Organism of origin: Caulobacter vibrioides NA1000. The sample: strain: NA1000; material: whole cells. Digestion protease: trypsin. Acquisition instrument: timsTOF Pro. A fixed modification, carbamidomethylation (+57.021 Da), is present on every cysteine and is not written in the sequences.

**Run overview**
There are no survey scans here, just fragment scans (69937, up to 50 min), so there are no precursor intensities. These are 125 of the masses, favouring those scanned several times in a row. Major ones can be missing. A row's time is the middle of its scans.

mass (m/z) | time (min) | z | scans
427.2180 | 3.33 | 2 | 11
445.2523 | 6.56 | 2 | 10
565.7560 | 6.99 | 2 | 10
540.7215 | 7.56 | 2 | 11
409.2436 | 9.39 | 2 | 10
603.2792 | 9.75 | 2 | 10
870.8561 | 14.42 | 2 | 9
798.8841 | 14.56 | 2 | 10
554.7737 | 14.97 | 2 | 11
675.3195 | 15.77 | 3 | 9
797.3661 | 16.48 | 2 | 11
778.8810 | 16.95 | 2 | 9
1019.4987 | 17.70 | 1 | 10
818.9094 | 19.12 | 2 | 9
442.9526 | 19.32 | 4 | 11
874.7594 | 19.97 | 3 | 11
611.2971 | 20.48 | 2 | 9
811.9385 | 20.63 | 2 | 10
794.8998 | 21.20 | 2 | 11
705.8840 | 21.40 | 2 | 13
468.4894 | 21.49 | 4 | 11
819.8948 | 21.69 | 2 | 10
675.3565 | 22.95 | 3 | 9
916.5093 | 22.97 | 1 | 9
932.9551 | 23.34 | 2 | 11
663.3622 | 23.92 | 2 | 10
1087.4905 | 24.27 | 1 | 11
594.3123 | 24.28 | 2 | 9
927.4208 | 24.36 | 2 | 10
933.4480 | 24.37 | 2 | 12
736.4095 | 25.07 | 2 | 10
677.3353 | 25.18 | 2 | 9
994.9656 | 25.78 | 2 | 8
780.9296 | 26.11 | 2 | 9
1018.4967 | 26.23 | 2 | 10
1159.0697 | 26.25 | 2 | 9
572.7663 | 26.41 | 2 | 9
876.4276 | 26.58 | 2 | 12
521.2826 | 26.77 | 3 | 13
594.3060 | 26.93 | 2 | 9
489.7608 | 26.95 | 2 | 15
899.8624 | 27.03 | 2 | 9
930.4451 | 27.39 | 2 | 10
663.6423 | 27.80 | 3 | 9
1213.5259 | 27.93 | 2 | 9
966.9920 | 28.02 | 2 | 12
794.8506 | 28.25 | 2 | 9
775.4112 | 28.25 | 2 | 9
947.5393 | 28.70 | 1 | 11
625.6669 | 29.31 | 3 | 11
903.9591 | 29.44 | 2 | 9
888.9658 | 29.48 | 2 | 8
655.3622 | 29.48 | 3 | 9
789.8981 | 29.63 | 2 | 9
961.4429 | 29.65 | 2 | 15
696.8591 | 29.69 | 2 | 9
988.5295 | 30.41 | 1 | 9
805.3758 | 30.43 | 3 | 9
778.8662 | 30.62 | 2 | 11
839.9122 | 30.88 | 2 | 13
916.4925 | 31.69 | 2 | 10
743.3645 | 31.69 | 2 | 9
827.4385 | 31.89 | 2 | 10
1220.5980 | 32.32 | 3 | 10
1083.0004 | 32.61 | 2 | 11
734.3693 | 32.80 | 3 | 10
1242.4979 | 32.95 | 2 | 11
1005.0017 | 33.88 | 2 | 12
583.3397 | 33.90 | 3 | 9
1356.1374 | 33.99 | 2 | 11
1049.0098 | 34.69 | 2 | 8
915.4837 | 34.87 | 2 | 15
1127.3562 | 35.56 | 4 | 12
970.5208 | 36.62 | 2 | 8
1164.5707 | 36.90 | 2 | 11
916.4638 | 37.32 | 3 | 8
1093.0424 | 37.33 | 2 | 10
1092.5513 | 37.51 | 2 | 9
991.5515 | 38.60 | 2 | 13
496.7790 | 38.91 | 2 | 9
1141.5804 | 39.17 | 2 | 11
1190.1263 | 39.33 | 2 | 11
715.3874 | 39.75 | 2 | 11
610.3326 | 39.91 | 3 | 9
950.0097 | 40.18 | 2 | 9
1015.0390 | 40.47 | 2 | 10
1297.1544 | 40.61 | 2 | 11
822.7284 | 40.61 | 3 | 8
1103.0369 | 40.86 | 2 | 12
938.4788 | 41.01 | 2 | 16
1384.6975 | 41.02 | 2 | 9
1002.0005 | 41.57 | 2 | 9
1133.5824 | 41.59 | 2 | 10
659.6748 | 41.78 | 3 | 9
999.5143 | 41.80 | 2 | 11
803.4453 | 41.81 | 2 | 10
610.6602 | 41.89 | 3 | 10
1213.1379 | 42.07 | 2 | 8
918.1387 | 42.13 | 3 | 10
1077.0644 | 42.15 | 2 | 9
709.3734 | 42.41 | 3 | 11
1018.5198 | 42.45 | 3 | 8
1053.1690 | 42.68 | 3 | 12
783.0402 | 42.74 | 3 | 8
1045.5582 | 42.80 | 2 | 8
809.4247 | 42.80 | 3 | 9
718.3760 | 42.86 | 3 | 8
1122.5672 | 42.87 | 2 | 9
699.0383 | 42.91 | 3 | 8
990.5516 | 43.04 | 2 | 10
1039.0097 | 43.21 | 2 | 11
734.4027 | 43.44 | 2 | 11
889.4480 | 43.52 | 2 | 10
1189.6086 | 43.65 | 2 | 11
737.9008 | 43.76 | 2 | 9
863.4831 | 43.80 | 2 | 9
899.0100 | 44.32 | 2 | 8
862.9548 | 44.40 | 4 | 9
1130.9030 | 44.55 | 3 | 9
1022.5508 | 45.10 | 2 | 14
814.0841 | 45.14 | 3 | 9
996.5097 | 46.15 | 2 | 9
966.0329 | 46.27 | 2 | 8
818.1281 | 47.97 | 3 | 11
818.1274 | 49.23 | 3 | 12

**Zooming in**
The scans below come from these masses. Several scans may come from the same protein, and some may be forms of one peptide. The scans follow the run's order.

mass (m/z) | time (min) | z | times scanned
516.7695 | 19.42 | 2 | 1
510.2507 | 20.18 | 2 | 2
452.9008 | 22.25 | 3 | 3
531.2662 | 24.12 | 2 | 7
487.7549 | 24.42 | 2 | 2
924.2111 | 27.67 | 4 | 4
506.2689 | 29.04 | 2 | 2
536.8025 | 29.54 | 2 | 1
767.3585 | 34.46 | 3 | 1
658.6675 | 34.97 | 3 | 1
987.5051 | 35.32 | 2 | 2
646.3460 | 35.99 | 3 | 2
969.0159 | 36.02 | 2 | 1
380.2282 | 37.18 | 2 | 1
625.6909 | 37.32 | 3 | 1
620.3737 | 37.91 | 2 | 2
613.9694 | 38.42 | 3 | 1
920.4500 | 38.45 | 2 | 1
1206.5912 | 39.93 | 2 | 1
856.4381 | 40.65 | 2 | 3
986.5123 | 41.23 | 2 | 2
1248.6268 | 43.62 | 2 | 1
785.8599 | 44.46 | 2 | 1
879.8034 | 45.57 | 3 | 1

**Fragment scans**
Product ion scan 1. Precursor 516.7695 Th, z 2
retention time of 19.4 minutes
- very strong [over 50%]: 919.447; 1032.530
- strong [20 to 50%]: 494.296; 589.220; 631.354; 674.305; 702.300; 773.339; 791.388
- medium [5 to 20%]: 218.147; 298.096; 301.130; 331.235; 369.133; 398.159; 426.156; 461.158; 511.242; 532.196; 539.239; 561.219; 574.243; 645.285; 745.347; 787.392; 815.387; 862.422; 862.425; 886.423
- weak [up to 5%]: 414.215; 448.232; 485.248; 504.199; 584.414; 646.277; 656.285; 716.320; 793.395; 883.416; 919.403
Interpretation: LGACHYLAK
ID confidence: 99%
Protein: Two-component response regulator protein (CCNA_01845, A0A0H3C8Y0)
Fragment assignments: 919.447 [y8]; 1032.530 [p]; 674.305 [a6]; 702.300 [b6]; 791.388 [y6]; 631.354 [y5]; 494.296 [y4]; 815.387 [b7]; 461.158 [internal CHY]; 886.423 [b8]; 862.425 [y7]; 539.239 [b5]; 298.096 [internal CH]; 369.133 [internal ACH]; 511.242 [a5]; 574.243 [internal CHYL]; 426.156 [internal GACH]; 532.196 [internal ACHY]; 331.235 [y3]; 301.130 [internal HY]; 787.392 [a7]; 218.147 [y2]; 485.248 [internal HYLA]; 414.215 [internal HYL]

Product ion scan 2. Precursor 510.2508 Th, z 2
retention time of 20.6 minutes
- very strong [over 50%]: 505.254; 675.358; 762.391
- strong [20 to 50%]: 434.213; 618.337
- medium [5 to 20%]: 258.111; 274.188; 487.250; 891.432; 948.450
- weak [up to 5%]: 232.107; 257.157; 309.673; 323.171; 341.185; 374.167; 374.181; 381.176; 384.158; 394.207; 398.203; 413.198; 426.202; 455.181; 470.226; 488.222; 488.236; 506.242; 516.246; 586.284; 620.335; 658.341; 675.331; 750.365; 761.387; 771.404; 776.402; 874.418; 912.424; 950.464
Interpretation: AGESGLACVR
ID confidence: 99%
Protein: Two-component response regulator protein (CCNA_01845, A0A0H3C8Y0)
Fragment assignments: 762.391 [y7]; 675.358 [y6]; 505.254 [y4]; 618.337 [y5]; 434.213 [y3]; 891.432 [y8]; 948.450 [y9]; 258.111 [b3]; 274.188 [y2]; 257.157 [y2-NH3]; 658.341 [y6-NH3]; 586.284 [b7]; 488.222 [y4-NH3]; 309.673 [y5 2+]; 874.418 [y8-NH3]

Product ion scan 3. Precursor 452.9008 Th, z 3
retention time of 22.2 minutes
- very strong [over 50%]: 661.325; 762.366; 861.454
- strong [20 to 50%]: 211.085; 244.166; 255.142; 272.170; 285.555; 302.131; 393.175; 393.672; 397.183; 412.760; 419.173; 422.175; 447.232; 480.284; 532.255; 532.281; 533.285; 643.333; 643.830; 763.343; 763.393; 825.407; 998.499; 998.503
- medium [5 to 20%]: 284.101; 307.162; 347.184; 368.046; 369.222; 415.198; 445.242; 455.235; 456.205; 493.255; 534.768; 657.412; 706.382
Interpretation: ASISHVTEYPPR
ID confidence: 99%
Protein: DUF2125 domain-containing protein (CCNA_02304, A0A0H3CBR5)
Fragment assignments: 861.454 [y7]; 762.366 [y6]; 661.325 [y5]; 998.503 [y8]; 272.170 [y2]; 825.407 [b8]; 532.281 [y4]; 643.333 [y11 2+]; 244.166 [a3]; 447.232 [p-NH3 3+]; 255.142 [y2-NH3]; 369.222 [y3]

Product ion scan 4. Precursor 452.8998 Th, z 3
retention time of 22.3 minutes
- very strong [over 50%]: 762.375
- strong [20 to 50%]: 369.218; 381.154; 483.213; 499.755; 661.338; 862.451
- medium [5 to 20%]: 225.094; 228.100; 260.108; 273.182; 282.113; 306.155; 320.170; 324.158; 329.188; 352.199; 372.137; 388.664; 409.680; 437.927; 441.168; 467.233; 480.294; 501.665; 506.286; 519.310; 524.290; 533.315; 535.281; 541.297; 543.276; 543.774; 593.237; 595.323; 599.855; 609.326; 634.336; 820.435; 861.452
The same precursor as scan 3 and at about the same time. Recurring here: that scan's y3, y5, y6 and y7.
Interpretation: ASISHVTEYPPR
ID confidence: 99%
Protein: DUF2125 domain-containing protein (CCNA_02304, A0A0H3CBR5)
Fragment assignments: 762.375 [y6]; 499.755 [y8 2+]; 369.218 [y3]; 661.338 [y5]; 352.199 [y3-NH3]; 595.323 [b6]; 543.774 [b10 2+ iso1]; 634.336 [y11-H2O 2+]; 543.276 [b10 2+]; 861.452 [y7]

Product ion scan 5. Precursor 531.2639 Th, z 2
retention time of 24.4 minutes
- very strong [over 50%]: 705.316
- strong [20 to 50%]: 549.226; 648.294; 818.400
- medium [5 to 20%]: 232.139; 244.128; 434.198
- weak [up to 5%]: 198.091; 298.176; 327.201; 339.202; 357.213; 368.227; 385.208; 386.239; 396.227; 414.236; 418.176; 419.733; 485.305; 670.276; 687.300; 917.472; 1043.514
Interpretation: SGVLGVDSDGR
ID confidence: 99%
Protein: DUF2125 domain-containing protein (CCNA_02304, A0A0H3CBR5)
Fragment assignments: 705.316 [y7]; 818.400 [y8]; 549.226 [y5]; 648.294 [y6]; 434.198 [y4]; 244.128 [b3]; 232.139 [y2]; 687.300 [y7-H2O]; 386.239 [a5]; 357.213 [b4]; 414.236 [b5]; 396.227 [b5-H2O]; 385.208 [internal LGVD]; 917.472 [y9]; 327.201 [internal GVLG]; 339.202 [b4-H2O]

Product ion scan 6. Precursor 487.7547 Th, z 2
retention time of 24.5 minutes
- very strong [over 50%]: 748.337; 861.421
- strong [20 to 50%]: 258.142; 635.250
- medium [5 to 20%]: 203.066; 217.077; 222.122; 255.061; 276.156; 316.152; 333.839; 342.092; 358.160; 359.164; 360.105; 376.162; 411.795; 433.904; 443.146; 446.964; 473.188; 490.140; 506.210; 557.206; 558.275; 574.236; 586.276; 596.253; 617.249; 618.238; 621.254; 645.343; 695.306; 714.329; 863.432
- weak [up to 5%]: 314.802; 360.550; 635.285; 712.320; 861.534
Interpretation: ILIEDDEK
ID confidence: 99%
Protein: Two-component response regulator protein (CCNA_01845, A0A0H3C8Y0)
Fragment assignments: 748.337 [y6]; 861.421 [y7]; 635.250 [y5]; 258.142 [y2-H2O]; 358.160 [internal IED]; 276.156 [y2]; 360.105 [internal EDD]; 506.210 [y4]; 342.092 [internal EDD-H2O]; 473.188 [internal IEDD]

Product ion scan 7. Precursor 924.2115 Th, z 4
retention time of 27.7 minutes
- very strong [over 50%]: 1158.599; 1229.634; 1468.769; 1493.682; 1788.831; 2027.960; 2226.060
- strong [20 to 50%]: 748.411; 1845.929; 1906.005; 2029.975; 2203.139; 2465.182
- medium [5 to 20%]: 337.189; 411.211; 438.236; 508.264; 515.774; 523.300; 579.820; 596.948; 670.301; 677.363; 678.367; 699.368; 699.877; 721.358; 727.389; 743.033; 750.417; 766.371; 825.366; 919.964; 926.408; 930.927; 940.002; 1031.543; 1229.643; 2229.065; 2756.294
Interpretation: RPAPTPQPGQQAPAAPTPAAPPTPPSASQTPYNHSAH
ID confidence: 90%
Protein: Bactofilin B BacB (bacB, A0A0H3CDZ6)
Fragment assignments: 2027.960 [y20]; 2226.060 [y22]; 1229.634 [b12]; 1493.682 [y14]; 1788.831 [y17]; 1468.769 [b15]; 1158.599 [b11]; 748.411 [b7]; 1906.005 [b20]; 2465.182 [y25]; 825.366 [y7]; 523.300 [b5]; 515.774 [b10 2+]; 766.371 [y23 3+]; 438.236 [internal PAAPT]; 337.189 [internal PAAP]; 926.408 [y8]; 596.948 [y17 3+]; 699.368 [b14 2+]

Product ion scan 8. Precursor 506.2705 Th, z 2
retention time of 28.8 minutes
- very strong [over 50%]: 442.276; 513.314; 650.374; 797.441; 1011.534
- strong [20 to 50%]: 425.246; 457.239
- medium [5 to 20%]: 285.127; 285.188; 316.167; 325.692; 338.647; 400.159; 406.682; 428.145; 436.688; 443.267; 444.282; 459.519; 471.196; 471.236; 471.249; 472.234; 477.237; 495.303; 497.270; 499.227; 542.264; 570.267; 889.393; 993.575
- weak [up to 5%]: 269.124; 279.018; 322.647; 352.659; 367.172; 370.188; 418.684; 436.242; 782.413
Interpretation: VDFHAPGLR
ID confidence: 99%
Protein: Sulfotransferase family protein (CCNA_01156, A0A0H3C5R1)
Fragment assignments: 513.314 [y5]; 442.276 [y4]; 1011.534 [p]; 650.374 [y6]; 797.441 [y7]; 425.246 [y4-NH3]; 471.196 [internal DFHA]; 325.692 [y6 2+]; 497.270 [p-H2O 2+]; 570.267 [b5]; 471.236 [a4]; 499.227 [b4]; 400.159 [internal DFH]

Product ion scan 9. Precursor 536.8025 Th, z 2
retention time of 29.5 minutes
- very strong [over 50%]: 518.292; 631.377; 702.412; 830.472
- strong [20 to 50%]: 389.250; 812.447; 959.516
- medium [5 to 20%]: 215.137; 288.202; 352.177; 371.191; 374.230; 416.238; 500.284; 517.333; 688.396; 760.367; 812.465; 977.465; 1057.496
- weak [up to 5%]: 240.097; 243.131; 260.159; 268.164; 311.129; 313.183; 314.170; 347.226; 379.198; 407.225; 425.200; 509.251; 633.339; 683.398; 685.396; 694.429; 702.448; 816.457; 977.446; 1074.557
Interpretation: LEQALETLR
ID confidence: 99%
Protein: Two-component response regulator protein (CCNA_01845, A0A0H3C8Y0)
Fragment assignments: 702.412 [y6]; 830.472 [y7]; 518.292 [y4]; 631.377 [y5]; 389.250 [y3]; 959.516 [y8]; 812.465 [y7-H2O]; 371.191 [b3]; 500.284 [y4-H2O]; 288.202 [y2]; 215.137 [a2]; 314.170 [internal ALE]; 425.200 [b4-NH3]; 243.131 [b2]; 407.225 [y7-NH3 2+]

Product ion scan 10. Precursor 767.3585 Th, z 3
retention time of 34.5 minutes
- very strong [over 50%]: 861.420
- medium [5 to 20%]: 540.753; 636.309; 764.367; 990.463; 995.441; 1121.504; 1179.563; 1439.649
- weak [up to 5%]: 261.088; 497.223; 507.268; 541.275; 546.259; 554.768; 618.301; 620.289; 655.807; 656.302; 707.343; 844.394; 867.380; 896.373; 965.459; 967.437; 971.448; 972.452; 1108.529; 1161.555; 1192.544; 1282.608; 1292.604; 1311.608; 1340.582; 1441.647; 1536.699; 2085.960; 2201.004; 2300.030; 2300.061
Interpretation: VDGDITHEQLAMEPGAEFQGR
ID confidence: 99%
Protein: Bactofilin B BacB (bacB, A0A0H3CDZ6)
Fragment assignments: 861.420 [y8]; 1179.563 [b11]; 1439.649 [b13]; 764.367 [y7]; 990.463 [y9]; 995.441 [b9]; 636.309 [y5]; 1121.504 [y10]; 1108.529 [b10]; 507.268 [y4]; 554.768 [b10 2+]; 707.343 [y6]; 2085.960 [y19]; 655.807 [b12 2+]; 972.452 [y9-H2O]; 261.088 [internal ME]; 1161.555 [b11-H2O]; 2201.004 [y20]; 1192.544 [y11]; 618.301 [y5-H2O]; 546.259 [b10-NH3 2+]; 1536.699 [b14]; 2300.061 [p]; 867.380 [b8]; 1292.604 [b12-H2O]; 844.394 [y8-NH3]

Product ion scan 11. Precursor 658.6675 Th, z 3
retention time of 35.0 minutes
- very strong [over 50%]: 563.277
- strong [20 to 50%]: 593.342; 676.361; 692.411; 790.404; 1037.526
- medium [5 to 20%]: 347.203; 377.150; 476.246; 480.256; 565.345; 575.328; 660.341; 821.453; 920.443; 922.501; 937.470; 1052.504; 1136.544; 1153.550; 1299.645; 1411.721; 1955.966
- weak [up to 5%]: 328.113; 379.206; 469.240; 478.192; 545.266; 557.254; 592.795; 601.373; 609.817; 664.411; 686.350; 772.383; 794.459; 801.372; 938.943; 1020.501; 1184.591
Interpretation: IHQTLVETDFNISETAR
ID confidence: 99%
Protein: Two-component response regulator protein (CCNA_01845, A0A0H3C8Y0)
Fragment assignments: 563.277 [y5]; 676.361 [y6]; 790.404 [y7]; 1037.526 [b9]; 692.411 [b6]; 593.342 [b5]; 937.470 [y8]; 821.453 [b7]; 476.246 [y4]; 920.443 [y8-NH3]; 922.501 [b8]; 575.328 [b5-H2O]; 347.203 [y3]; 1052.504 [y9]; 480.256 [b4]; 1153.550 [y10]; 565.345 [a5]; 1411.721 [b12]; 545.266 [y5-H2O]; 1020.501 [b9-NH3]; 664.411 [a6]; 379.206 [b3]; 592.795 [b10 2+]; 1184.591 [b10]; 478.192 [internal TDFN]; 469.240 [y8 2+]

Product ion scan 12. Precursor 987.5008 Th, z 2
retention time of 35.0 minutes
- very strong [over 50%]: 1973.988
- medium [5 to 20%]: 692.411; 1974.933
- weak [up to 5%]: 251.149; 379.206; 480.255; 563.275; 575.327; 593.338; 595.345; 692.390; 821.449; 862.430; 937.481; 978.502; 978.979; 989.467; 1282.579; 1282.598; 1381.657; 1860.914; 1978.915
Same neutral mass as scan 11, in a different charge state and at about the same time. The peaks in common include that scan's b3, b4, b5, b6, b7, y5 and y8.
Interpretation: IHQTLVETDFNISETAR
ID confidence: 99%
Protein: Two-component response regulator protein (CCNA_01845, A0A0H3C8Y0)
Fragment assignments: 1973.988 [p]; 692.411 [b6]; 593.338 [b5]; 379.206 [b3]; 1860.914 [y16]; 251.149 [b2]; 480.255 [b4]; 563.275 [y5]; 575.327 [b5-H2O]; 1381.657 [y12]; 937.481 [y8]; 862.430 [y15 2+]; 978.502 [p-H2O 2+]; 821.449 [b7]; 1282.598 [y11]; 978.979 [p-NH3 2+]

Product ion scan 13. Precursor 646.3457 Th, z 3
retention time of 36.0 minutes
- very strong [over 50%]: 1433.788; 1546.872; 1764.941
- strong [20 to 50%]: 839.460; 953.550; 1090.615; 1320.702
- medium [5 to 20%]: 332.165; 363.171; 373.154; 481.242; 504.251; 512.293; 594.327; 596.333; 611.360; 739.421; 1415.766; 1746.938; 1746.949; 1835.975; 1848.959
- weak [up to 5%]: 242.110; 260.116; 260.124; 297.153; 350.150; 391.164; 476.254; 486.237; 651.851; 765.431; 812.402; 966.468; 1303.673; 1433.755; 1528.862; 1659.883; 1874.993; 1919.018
Interpretation: TASMILETHLTQVSHLR
ID confidence: 99%
Protein: DUF2125 domain-containing protein (CCNA_02304, A0A0H3CBR5)
Fragment assignments: 1764.941 [y15]; 1433.788 [y12]; 1546.872 [y13]; 839.460 [y14 2+]; 1090.615 [y9]; 1320.702 [y11]; 953.550 [y8]; 1746.938 [y15-H2O]; 512.293 [y4]; 596.333 [y10 2+]; 611.360 [y5]; 739.421 [y6]; 1835.975 [y16]; 332.165 [internal SMI]; 1415.766 [y12-H2O]; 481.242 [internal LETH]; 373.154 [b4-H2O]; 504.251 [b5]; 363.171 [a4]; 1528.862 [y13-H2O]; 1659.883 [y14-H2O]; 486.237 [b5-H2O]; 765.431 [y13-NH3 2+]; 476.254 [a5]; 242.110 [b3-H2O]; 260.124 [b3]; 391.164 [b4]; 651.851 [y11-H2O 2+]; 1303.673 [y11-NH3]; 966.468 [b9-H2O]

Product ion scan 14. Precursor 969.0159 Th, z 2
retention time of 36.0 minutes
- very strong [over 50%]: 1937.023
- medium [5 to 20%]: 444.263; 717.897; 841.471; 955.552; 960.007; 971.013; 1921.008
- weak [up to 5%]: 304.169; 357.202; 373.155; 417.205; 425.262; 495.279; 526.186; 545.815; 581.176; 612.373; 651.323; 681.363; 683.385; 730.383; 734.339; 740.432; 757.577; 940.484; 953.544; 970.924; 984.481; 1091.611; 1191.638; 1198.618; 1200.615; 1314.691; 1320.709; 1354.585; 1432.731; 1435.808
Interpretation: TASMILETHLTQVSHLR
ID confidence: 90%
Protein: DUF2125 domain-containing protein (CCNA_02304, A0A0H3CBR5)
Fragment assignments: 1937.023 [p]; 960.007 [p-H2O 2+]; 1320.709 [y11]; 373.155 [b4-H2O]; 545.815 [y9 2+]; 1191.638 [y10]; 953.544 [y8]; 1198.618 [b11]; 425.262 [y3]; 984.481 [b9]

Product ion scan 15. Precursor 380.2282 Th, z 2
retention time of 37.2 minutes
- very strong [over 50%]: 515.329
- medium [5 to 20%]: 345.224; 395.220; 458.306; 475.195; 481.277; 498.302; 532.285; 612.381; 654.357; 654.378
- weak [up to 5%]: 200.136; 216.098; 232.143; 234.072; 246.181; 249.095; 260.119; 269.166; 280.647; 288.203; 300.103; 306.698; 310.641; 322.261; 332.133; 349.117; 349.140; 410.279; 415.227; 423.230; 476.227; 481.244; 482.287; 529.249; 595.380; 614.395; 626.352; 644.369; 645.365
Interpretation: FPGLLGR
ID confidence: 99%
Protein: DUF2125 domain-containing protein (CCNA_02304, A0A0H3CBR5)
Fragment assignments: 515.329 [y5]; 345.224 [y3]; 458.306 [y4]; 612.381 [y6]; 498.302 [y5-NH3]; 232.143 [y2]; 306.698 [y6 2+]; 415.227 [b4]

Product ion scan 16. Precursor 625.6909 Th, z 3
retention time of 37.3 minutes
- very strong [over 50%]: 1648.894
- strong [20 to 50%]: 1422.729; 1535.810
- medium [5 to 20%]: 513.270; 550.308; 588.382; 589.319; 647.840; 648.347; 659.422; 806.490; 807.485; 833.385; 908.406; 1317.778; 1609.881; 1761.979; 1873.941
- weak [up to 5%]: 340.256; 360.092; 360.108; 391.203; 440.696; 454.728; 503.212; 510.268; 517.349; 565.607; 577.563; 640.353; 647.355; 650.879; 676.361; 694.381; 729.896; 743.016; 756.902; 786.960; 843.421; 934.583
Against scan 6, the neutral mass is about 900.56 Da heavier. Shifted by that mass: scan 6's y5 to 1535.810 (y13 here), y6 to 1648.894 (y14 here), y7 to 1761.979 (y15 here).
Interpretation: LILIEDDEKFAATLKR
ID confidence: 99%
Protein: Two-component response regulator protein (CCNA_01845, A0A0H3C8Y0)
Fragment assignments: 1648.894 [y14]; 1535.810 [y13]; 1422.729 [y12]; 659.422 [y6]; 1761.979 [y15]; 588.382 [y5]; 806.490 [y7]; 934.583 [y8]; 340.256 [b3]; 647.355 [y11 2+]; 517.349 [y4]

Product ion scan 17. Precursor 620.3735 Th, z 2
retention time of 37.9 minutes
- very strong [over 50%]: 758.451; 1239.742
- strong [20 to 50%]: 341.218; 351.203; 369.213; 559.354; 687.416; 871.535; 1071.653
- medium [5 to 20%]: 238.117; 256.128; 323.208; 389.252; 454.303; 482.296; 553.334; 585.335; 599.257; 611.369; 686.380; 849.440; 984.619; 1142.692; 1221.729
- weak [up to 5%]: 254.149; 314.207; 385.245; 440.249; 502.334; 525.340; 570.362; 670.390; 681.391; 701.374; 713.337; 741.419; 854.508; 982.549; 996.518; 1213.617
Interpretation: PASLIAQGLTIR
ID confidence: 99%
Protein: Bactofilin B BacB (bacB, A0A0H3CDZ6)
Fragment assignments: 758.451 [y7]; 1239.742 [p]; 871.535 [y8]; 559.354 [y5]; 687.416 [y6]; 369.213 [b4]; 1071.653 [y10]; 341.218 [a4]; 351.203 [b4-H2O]; 482.296 [b5]; 256.128 [b3]; 984.619 [y9]; 1142.692 [y11]; 454.303 [a5]; 238.117 [b3-H2O]; 553.334 [b6]; 611.369 [p-H2O 2+]; 389.252 [y3]; 525.340 [a6]; 681.391 [b7]; 670.390 [y6-NH3]; 854.508 [y8-NH3]; 385.245 [internal ASLI]; 314.207 [internal SLI]; 741.419 [y7-NH3]; 502.334 [y4]

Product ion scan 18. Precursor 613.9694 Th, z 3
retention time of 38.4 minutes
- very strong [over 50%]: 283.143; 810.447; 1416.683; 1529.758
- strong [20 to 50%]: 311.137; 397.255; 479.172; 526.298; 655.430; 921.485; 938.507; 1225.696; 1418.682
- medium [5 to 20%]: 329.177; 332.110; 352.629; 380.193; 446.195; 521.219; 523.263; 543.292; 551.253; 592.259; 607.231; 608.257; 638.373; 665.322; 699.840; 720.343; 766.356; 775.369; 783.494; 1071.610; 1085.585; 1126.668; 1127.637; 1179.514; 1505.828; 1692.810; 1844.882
Interpretation: FYLSDEFQGNLEHIK
ID confidence: 99%
Protein: Sulfotransferase family protein (CCNA_01156, A0A0H3C5R1)
Fragment assignments: 283.143 [a2]; 810.447 [y7]; 1529.758 [y13]; 1416.683 [y12]; 311.137 [b2]; 921.485 [y8-NH3]; 397.255 [y3]; 526.298 [y4]; 938.507 [y8]; 543.292 [y9 2+]; 1692.810 [y14]; 332.110 [internal SDE]; 665.322 [y11 2+]; 699.840 [y12-H2O 2+]; 1085.585 [y9]; 380.193 [internal LEH]

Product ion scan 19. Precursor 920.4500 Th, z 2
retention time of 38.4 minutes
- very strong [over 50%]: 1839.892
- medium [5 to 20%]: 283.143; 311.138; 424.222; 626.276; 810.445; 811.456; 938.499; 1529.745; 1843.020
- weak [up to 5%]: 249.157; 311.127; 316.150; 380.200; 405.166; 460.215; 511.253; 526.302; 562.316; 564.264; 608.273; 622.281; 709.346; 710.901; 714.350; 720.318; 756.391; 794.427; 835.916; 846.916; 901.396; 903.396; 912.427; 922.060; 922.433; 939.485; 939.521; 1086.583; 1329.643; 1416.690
The same neutral mass as scan 18, in a different charge state and at about the same time. Shared peaks include scan 18's b2, y4, y7, y8, y12 and y13.
Interpretation: FYLSDEFQGNLEHIK
ID confidence: 99%
Protein: Sulfotransferase family protein (CCNA_01156, A0A0H3C5R1)
Fragment assignments: 1839.892 [p]; 1529.745 [y13]; 283.143 [a2]; 424.222 [b3]; 311.138 [b2]; 626.276 [b5]; 938.499 [y8]; 810.445 [y7]; 316.150 [internal LSD]; 511.253 [b4]; 526.302 [y4]; 846.916 [y14 2+]; 608.273 [b5-H2O]; 1329.643 [y11]; 756.391 [y13-H2O 2+]; 1416.690 [y12]

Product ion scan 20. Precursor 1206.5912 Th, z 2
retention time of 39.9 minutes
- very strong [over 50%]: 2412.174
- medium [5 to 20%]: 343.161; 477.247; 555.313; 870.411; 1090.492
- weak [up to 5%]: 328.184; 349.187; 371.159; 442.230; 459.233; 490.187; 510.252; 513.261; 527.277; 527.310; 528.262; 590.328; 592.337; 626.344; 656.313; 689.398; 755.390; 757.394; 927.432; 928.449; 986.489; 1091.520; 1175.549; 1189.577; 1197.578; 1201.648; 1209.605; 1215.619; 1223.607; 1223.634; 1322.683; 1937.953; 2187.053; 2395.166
Interpretation: VQDVLAEDGYVQQDYVIQMAK
ID confidence: 99%
Protein: Methyltransferase (CCNA_02339, A0A0H3C9K3)
Fragment assignments: 2412.174 [p]; 477.247 [y4]; 1090.492 [b10]; 343.161 [b3]; 555.313 [b5]; 870.411 [b8]; 442.230 [b4]; 1223.607 [y10]; 1322.683 [y11]; 689.398 [y6]; 590.328 [y5]; 349.187 [y3]; 1189.577 [b11]; 1197.578 [p-H2O 2+]; 755.390 [b7]; 626.344 [b6]; 927.432 [b9]; 328.184 [internal DVL]

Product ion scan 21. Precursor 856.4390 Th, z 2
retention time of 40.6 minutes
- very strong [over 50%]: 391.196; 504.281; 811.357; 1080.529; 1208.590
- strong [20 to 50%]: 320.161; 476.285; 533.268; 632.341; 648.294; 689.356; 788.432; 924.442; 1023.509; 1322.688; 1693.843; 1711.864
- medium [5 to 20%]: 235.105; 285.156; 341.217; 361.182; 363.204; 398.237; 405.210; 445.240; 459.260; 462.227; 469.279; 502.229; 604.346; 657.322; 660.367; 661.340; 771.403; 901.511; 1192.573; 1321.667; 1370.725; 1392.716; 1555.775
Interpretation: GVYALQGVLYDATGER
ID confidence: 99%
Protein: UDP-N-acetylmuramoylalanine--D-glutamate ligase (murD, B8H096)
Fragment assignments: 1080.529 [y10]; 391.196 [b4]; 811.357 [y7]; 1208.590 [y11]; 504.281 [b5]; 632.341 [b6]; 924.442 [y8]; 1711.864 [p]; 648.294 [y6]; 320.161 [b3]; 533.268 [y5]; 788.432 [b8]; 476.285 [a5]; 689.356 [b7]; 1023.509 [y9]; 462.227 [y4]; 901.511 [b9]; 361.182 [y3]; 604.346 [a6]; 1555.775 [y14]; 363.204 [a4]; 1392.716 [y13]; 771.403 [b8-NH3]; 1321.667 [y12]; 661.340 [y12 2+]; 398.237 [internal LQGV]; 285.156 [internal QGV]

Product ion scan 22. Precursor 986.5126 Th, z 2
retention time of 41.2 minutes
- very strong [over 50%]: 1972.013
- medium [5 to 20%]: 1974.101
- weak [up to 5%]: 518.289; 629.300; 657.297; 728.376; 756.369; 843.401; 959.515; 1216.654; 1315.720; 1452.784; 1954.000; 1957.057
Interpretation: GYEVAHVSGLEQALETLR
ID confidence: 90%
Protein: Two-component response regulator protein (CCNA_01845, A0A0H3C8Y0)
Fragment assignments: 1972.013 [p]; 657.297 [b6]; 756.369 [b7]; 1452.784 [y13]; 843.401 [b8]; 1216.654 [y11]; 629.300 [a6]; 728.376 [a7]; 518.289 [y4]; 959.515 [y8]; 1315.720 [y12]

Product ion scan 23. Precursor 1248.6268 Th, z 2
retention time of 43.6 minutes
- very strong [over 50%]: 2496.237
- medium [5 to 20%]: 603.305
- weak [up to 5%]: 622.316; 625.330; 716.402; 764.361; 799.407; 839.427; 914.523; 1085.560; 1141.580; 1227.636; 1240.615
Interpretation: TPEQALSAAAQAMGQEPVIEADLR
ID confidence: 60%
Protein: DUF2125 domain-containing protein (CCNA_02304, A0A0H3CBR5), if the peptide is right
Fragment assignments: 2496.237 [p]; 603.305 [y5]; 716.402 [y6]; 622.316 [b6-H2O]

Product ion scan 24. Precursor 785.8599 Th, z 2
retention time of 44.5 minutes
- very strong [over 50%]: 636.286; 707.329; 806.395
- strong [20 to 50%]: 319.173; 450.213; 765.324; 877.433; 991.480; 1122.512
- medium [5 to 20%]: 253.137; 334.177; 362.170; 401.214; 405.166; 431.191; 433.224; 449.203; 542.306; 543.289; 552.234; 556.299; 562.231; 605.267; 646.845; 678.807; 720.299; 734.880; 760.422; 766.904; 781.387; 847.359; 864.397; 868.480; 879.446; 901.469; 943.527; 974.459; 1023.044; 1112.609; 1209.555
Interpretation: DVFSMNAVAWMGSR
ID confidence: 99%
Protein: Sulfotransferase family protein (CCNA_01156, A0A0H3C5R1)
Fragment assignments: 707.329 [y6]; 806.395 [y7]; 636.286 [y5]; 991.480 [y9]; 1122.512 [y10]; 450.213 [y4]; 319.173 [y3]; 765.324 [b7]; 877.433 [y8]; 431.191 [b4-H2O]; 362.170 [b3]; 1209.555 [y11]; 678.807 [y12 2+]; 449.203 [b4]; 974.459 [y9-NH3]; 562.231 [b5-H2O]; 864.397 [b8]; 334.177 [a3]; 847.359 [b8-NH3]

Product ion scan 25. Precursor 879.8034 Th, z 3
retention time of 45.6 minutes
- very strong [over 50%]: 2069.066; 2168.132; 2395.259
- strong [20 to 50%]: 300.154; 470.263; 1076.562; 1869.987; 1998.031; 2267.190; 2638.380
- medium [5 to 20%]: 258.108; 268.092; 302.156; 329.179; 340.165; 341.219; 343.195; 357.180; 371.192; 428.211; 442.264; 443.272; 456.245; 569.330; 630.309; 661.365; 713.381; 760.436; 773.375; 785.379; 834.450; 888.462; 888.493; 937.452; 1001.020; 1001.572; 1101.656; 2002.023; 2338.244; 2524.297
Interpretation: IEGAVVAQAMEIHGMVIGAVTAQSVR
ID confidence: 99%
Protein: Bactofilin B BacB (bacB, A0A0H3CDZ6)
Fragment assignments: 2069.066 [y20]; 2168.132 [y21]; 2395.259 [y24]; 2267.190 [y22]; 1998.031 [y19]; 470.263 [b5]; 1869.987 [y18]; 300.154 [b3]; 888.493 [y9]; 371.192 [b4]; 569.330 [b6]; 2338.244 [y23]; 357.180 [internal EGAV]; 661.365 [y6]; 2524.297 [y25]; 442.264 [a5]; 760.436 [y7]; 834.450 [y16 2+]; 1001.572 [y10]; 341.219 [internal AVVA]; 713.381 [y14 2+]; 258.108 [internal EGA]

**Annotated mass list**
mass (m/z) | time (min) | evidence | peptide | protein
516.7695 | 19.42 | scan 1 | LGACHYLAK | Two-component response regulator protein (A0A0H3C8Y0)
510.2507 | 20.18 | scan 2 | AGESGLACVR | Two-component response regulator protein (A0A0H3C8Y0)
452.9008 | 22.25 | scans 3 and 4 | ASISHVTEYPPR | DUF2125 domain-containing protein (A0A0H3CBR5)
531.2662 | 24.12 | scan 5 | SGVLGVDSDGR | DUF2125 domain-containing protein (A0A0H3CBR5)
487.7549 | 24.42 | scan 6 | ILIEDDEK | Two-component response regulator protein (A0A0H3C8Y0)
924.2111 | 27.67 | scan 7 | RPAPTPQPGQQAPAAPTPAAPPTPPSASQTPYNHSAH | bacB
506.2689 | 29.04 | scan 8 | VDFHAPGLR | Sulfotransferase family protein (A0A0H3C5R1)
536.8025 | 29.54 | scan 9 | LEQALETLR | Two-component response regulator protein (A0A0H3C8Y0)
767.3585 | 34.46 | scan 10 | VDGDITHEQLAMEPGAEFQGR | bacB
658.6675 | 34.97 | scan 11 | IHQTLVETDFNISETAR | Two-component response regulator protein (A0A0H3C8Y0)
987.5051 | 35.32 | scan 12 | IHQTLVETDFNISETAR | Two-component response regulator protein (A0A0H3C8Y0)
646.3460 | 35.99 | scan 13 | TASMILETHLTQVSHLR | DUF2125 domain-containing protein (A0A0H3CBR5)
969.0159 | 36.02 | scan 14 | TASMILETHLTQVSHLR | DUF2125 domain-containing protein (A0A0H3CBR5)
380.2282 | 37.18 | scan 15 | FPGLLGR | DUF2125 domain-containing protein (A0A0H3CBR5)
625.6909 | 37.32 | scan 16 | LILIEDDEKFAATLKR | Two-component response regulator protein (A0A0H3C8Y0)
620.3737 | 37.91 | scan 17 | PASLIAQGLTIR | bacB
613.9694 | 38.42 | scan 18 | FYLSDEFQGNLEHIK | Sulfotransferase family protein (A0A0H3C5R1)
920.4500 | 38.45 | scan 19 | FYLSDEFQGNLEHIK | Sulfotransferase family protein (A0A0H3C5R1)
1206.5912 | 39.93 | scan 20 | VQDVLAEDGYVQQDYVIQMAK | Methyltransferase (A0A0H3C9K3)
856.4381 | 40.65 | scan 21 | GVYALQGVLYDATGER | murD
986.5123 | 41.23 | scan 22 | GYEVAHVSGLEQALETLR | Two-component response regulator protein (A0A0H3C8Y0)
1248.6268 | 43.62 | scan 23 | TPEQALSAAAQAMGQEPVIEADLR (uncertain) | DUF2125 domain-containing protein (A0A0H3CBR5), if the peptide is right
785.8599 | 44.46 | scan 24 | DVFSMNAVAWMGSR | Sulfotransferase family protein (A0A0H3C5R1)
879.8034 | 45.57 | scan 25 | IEGAVVAQAMEIHGMVIGAVTAQSVR | bacB

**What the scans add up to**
- Scans 1, 2, 6, 9, 11, 12, 16 and 22: 7 peptides of Two-component response regulator protein (CCNA_01845, A0A0H3C8Y0). These scans cover residues 7-22, 28-45, 59-68, 97-105 and 142-158 of its 177 residues.
- Scans 3, 4, 5, 13, 14 and 15: 4 peptides of DUF2125 domain-containing protein (CCNA_02304, A0A0H3CBR5). These scans cover residues 139-150, 203-209, 215-231 and 267-277 of its 341 residues. Scan 23 may belong here too.
- Scans 7, 10, 17 and 25: 4 peptides of Bactofilin B BacB (bacB, A0A0H3CDZ6). These scans cover residues 43-54, 86-111, 118-138 and 144-180 of its 180 residues.
- Scans 8, 18, 19 and 24: 3 peptides of Sulfotransferase family protein (CCNA_01156, A0A0H3C5R1). These scans cover residues 116-130, 156-169 and 247-255 of its 261 residues.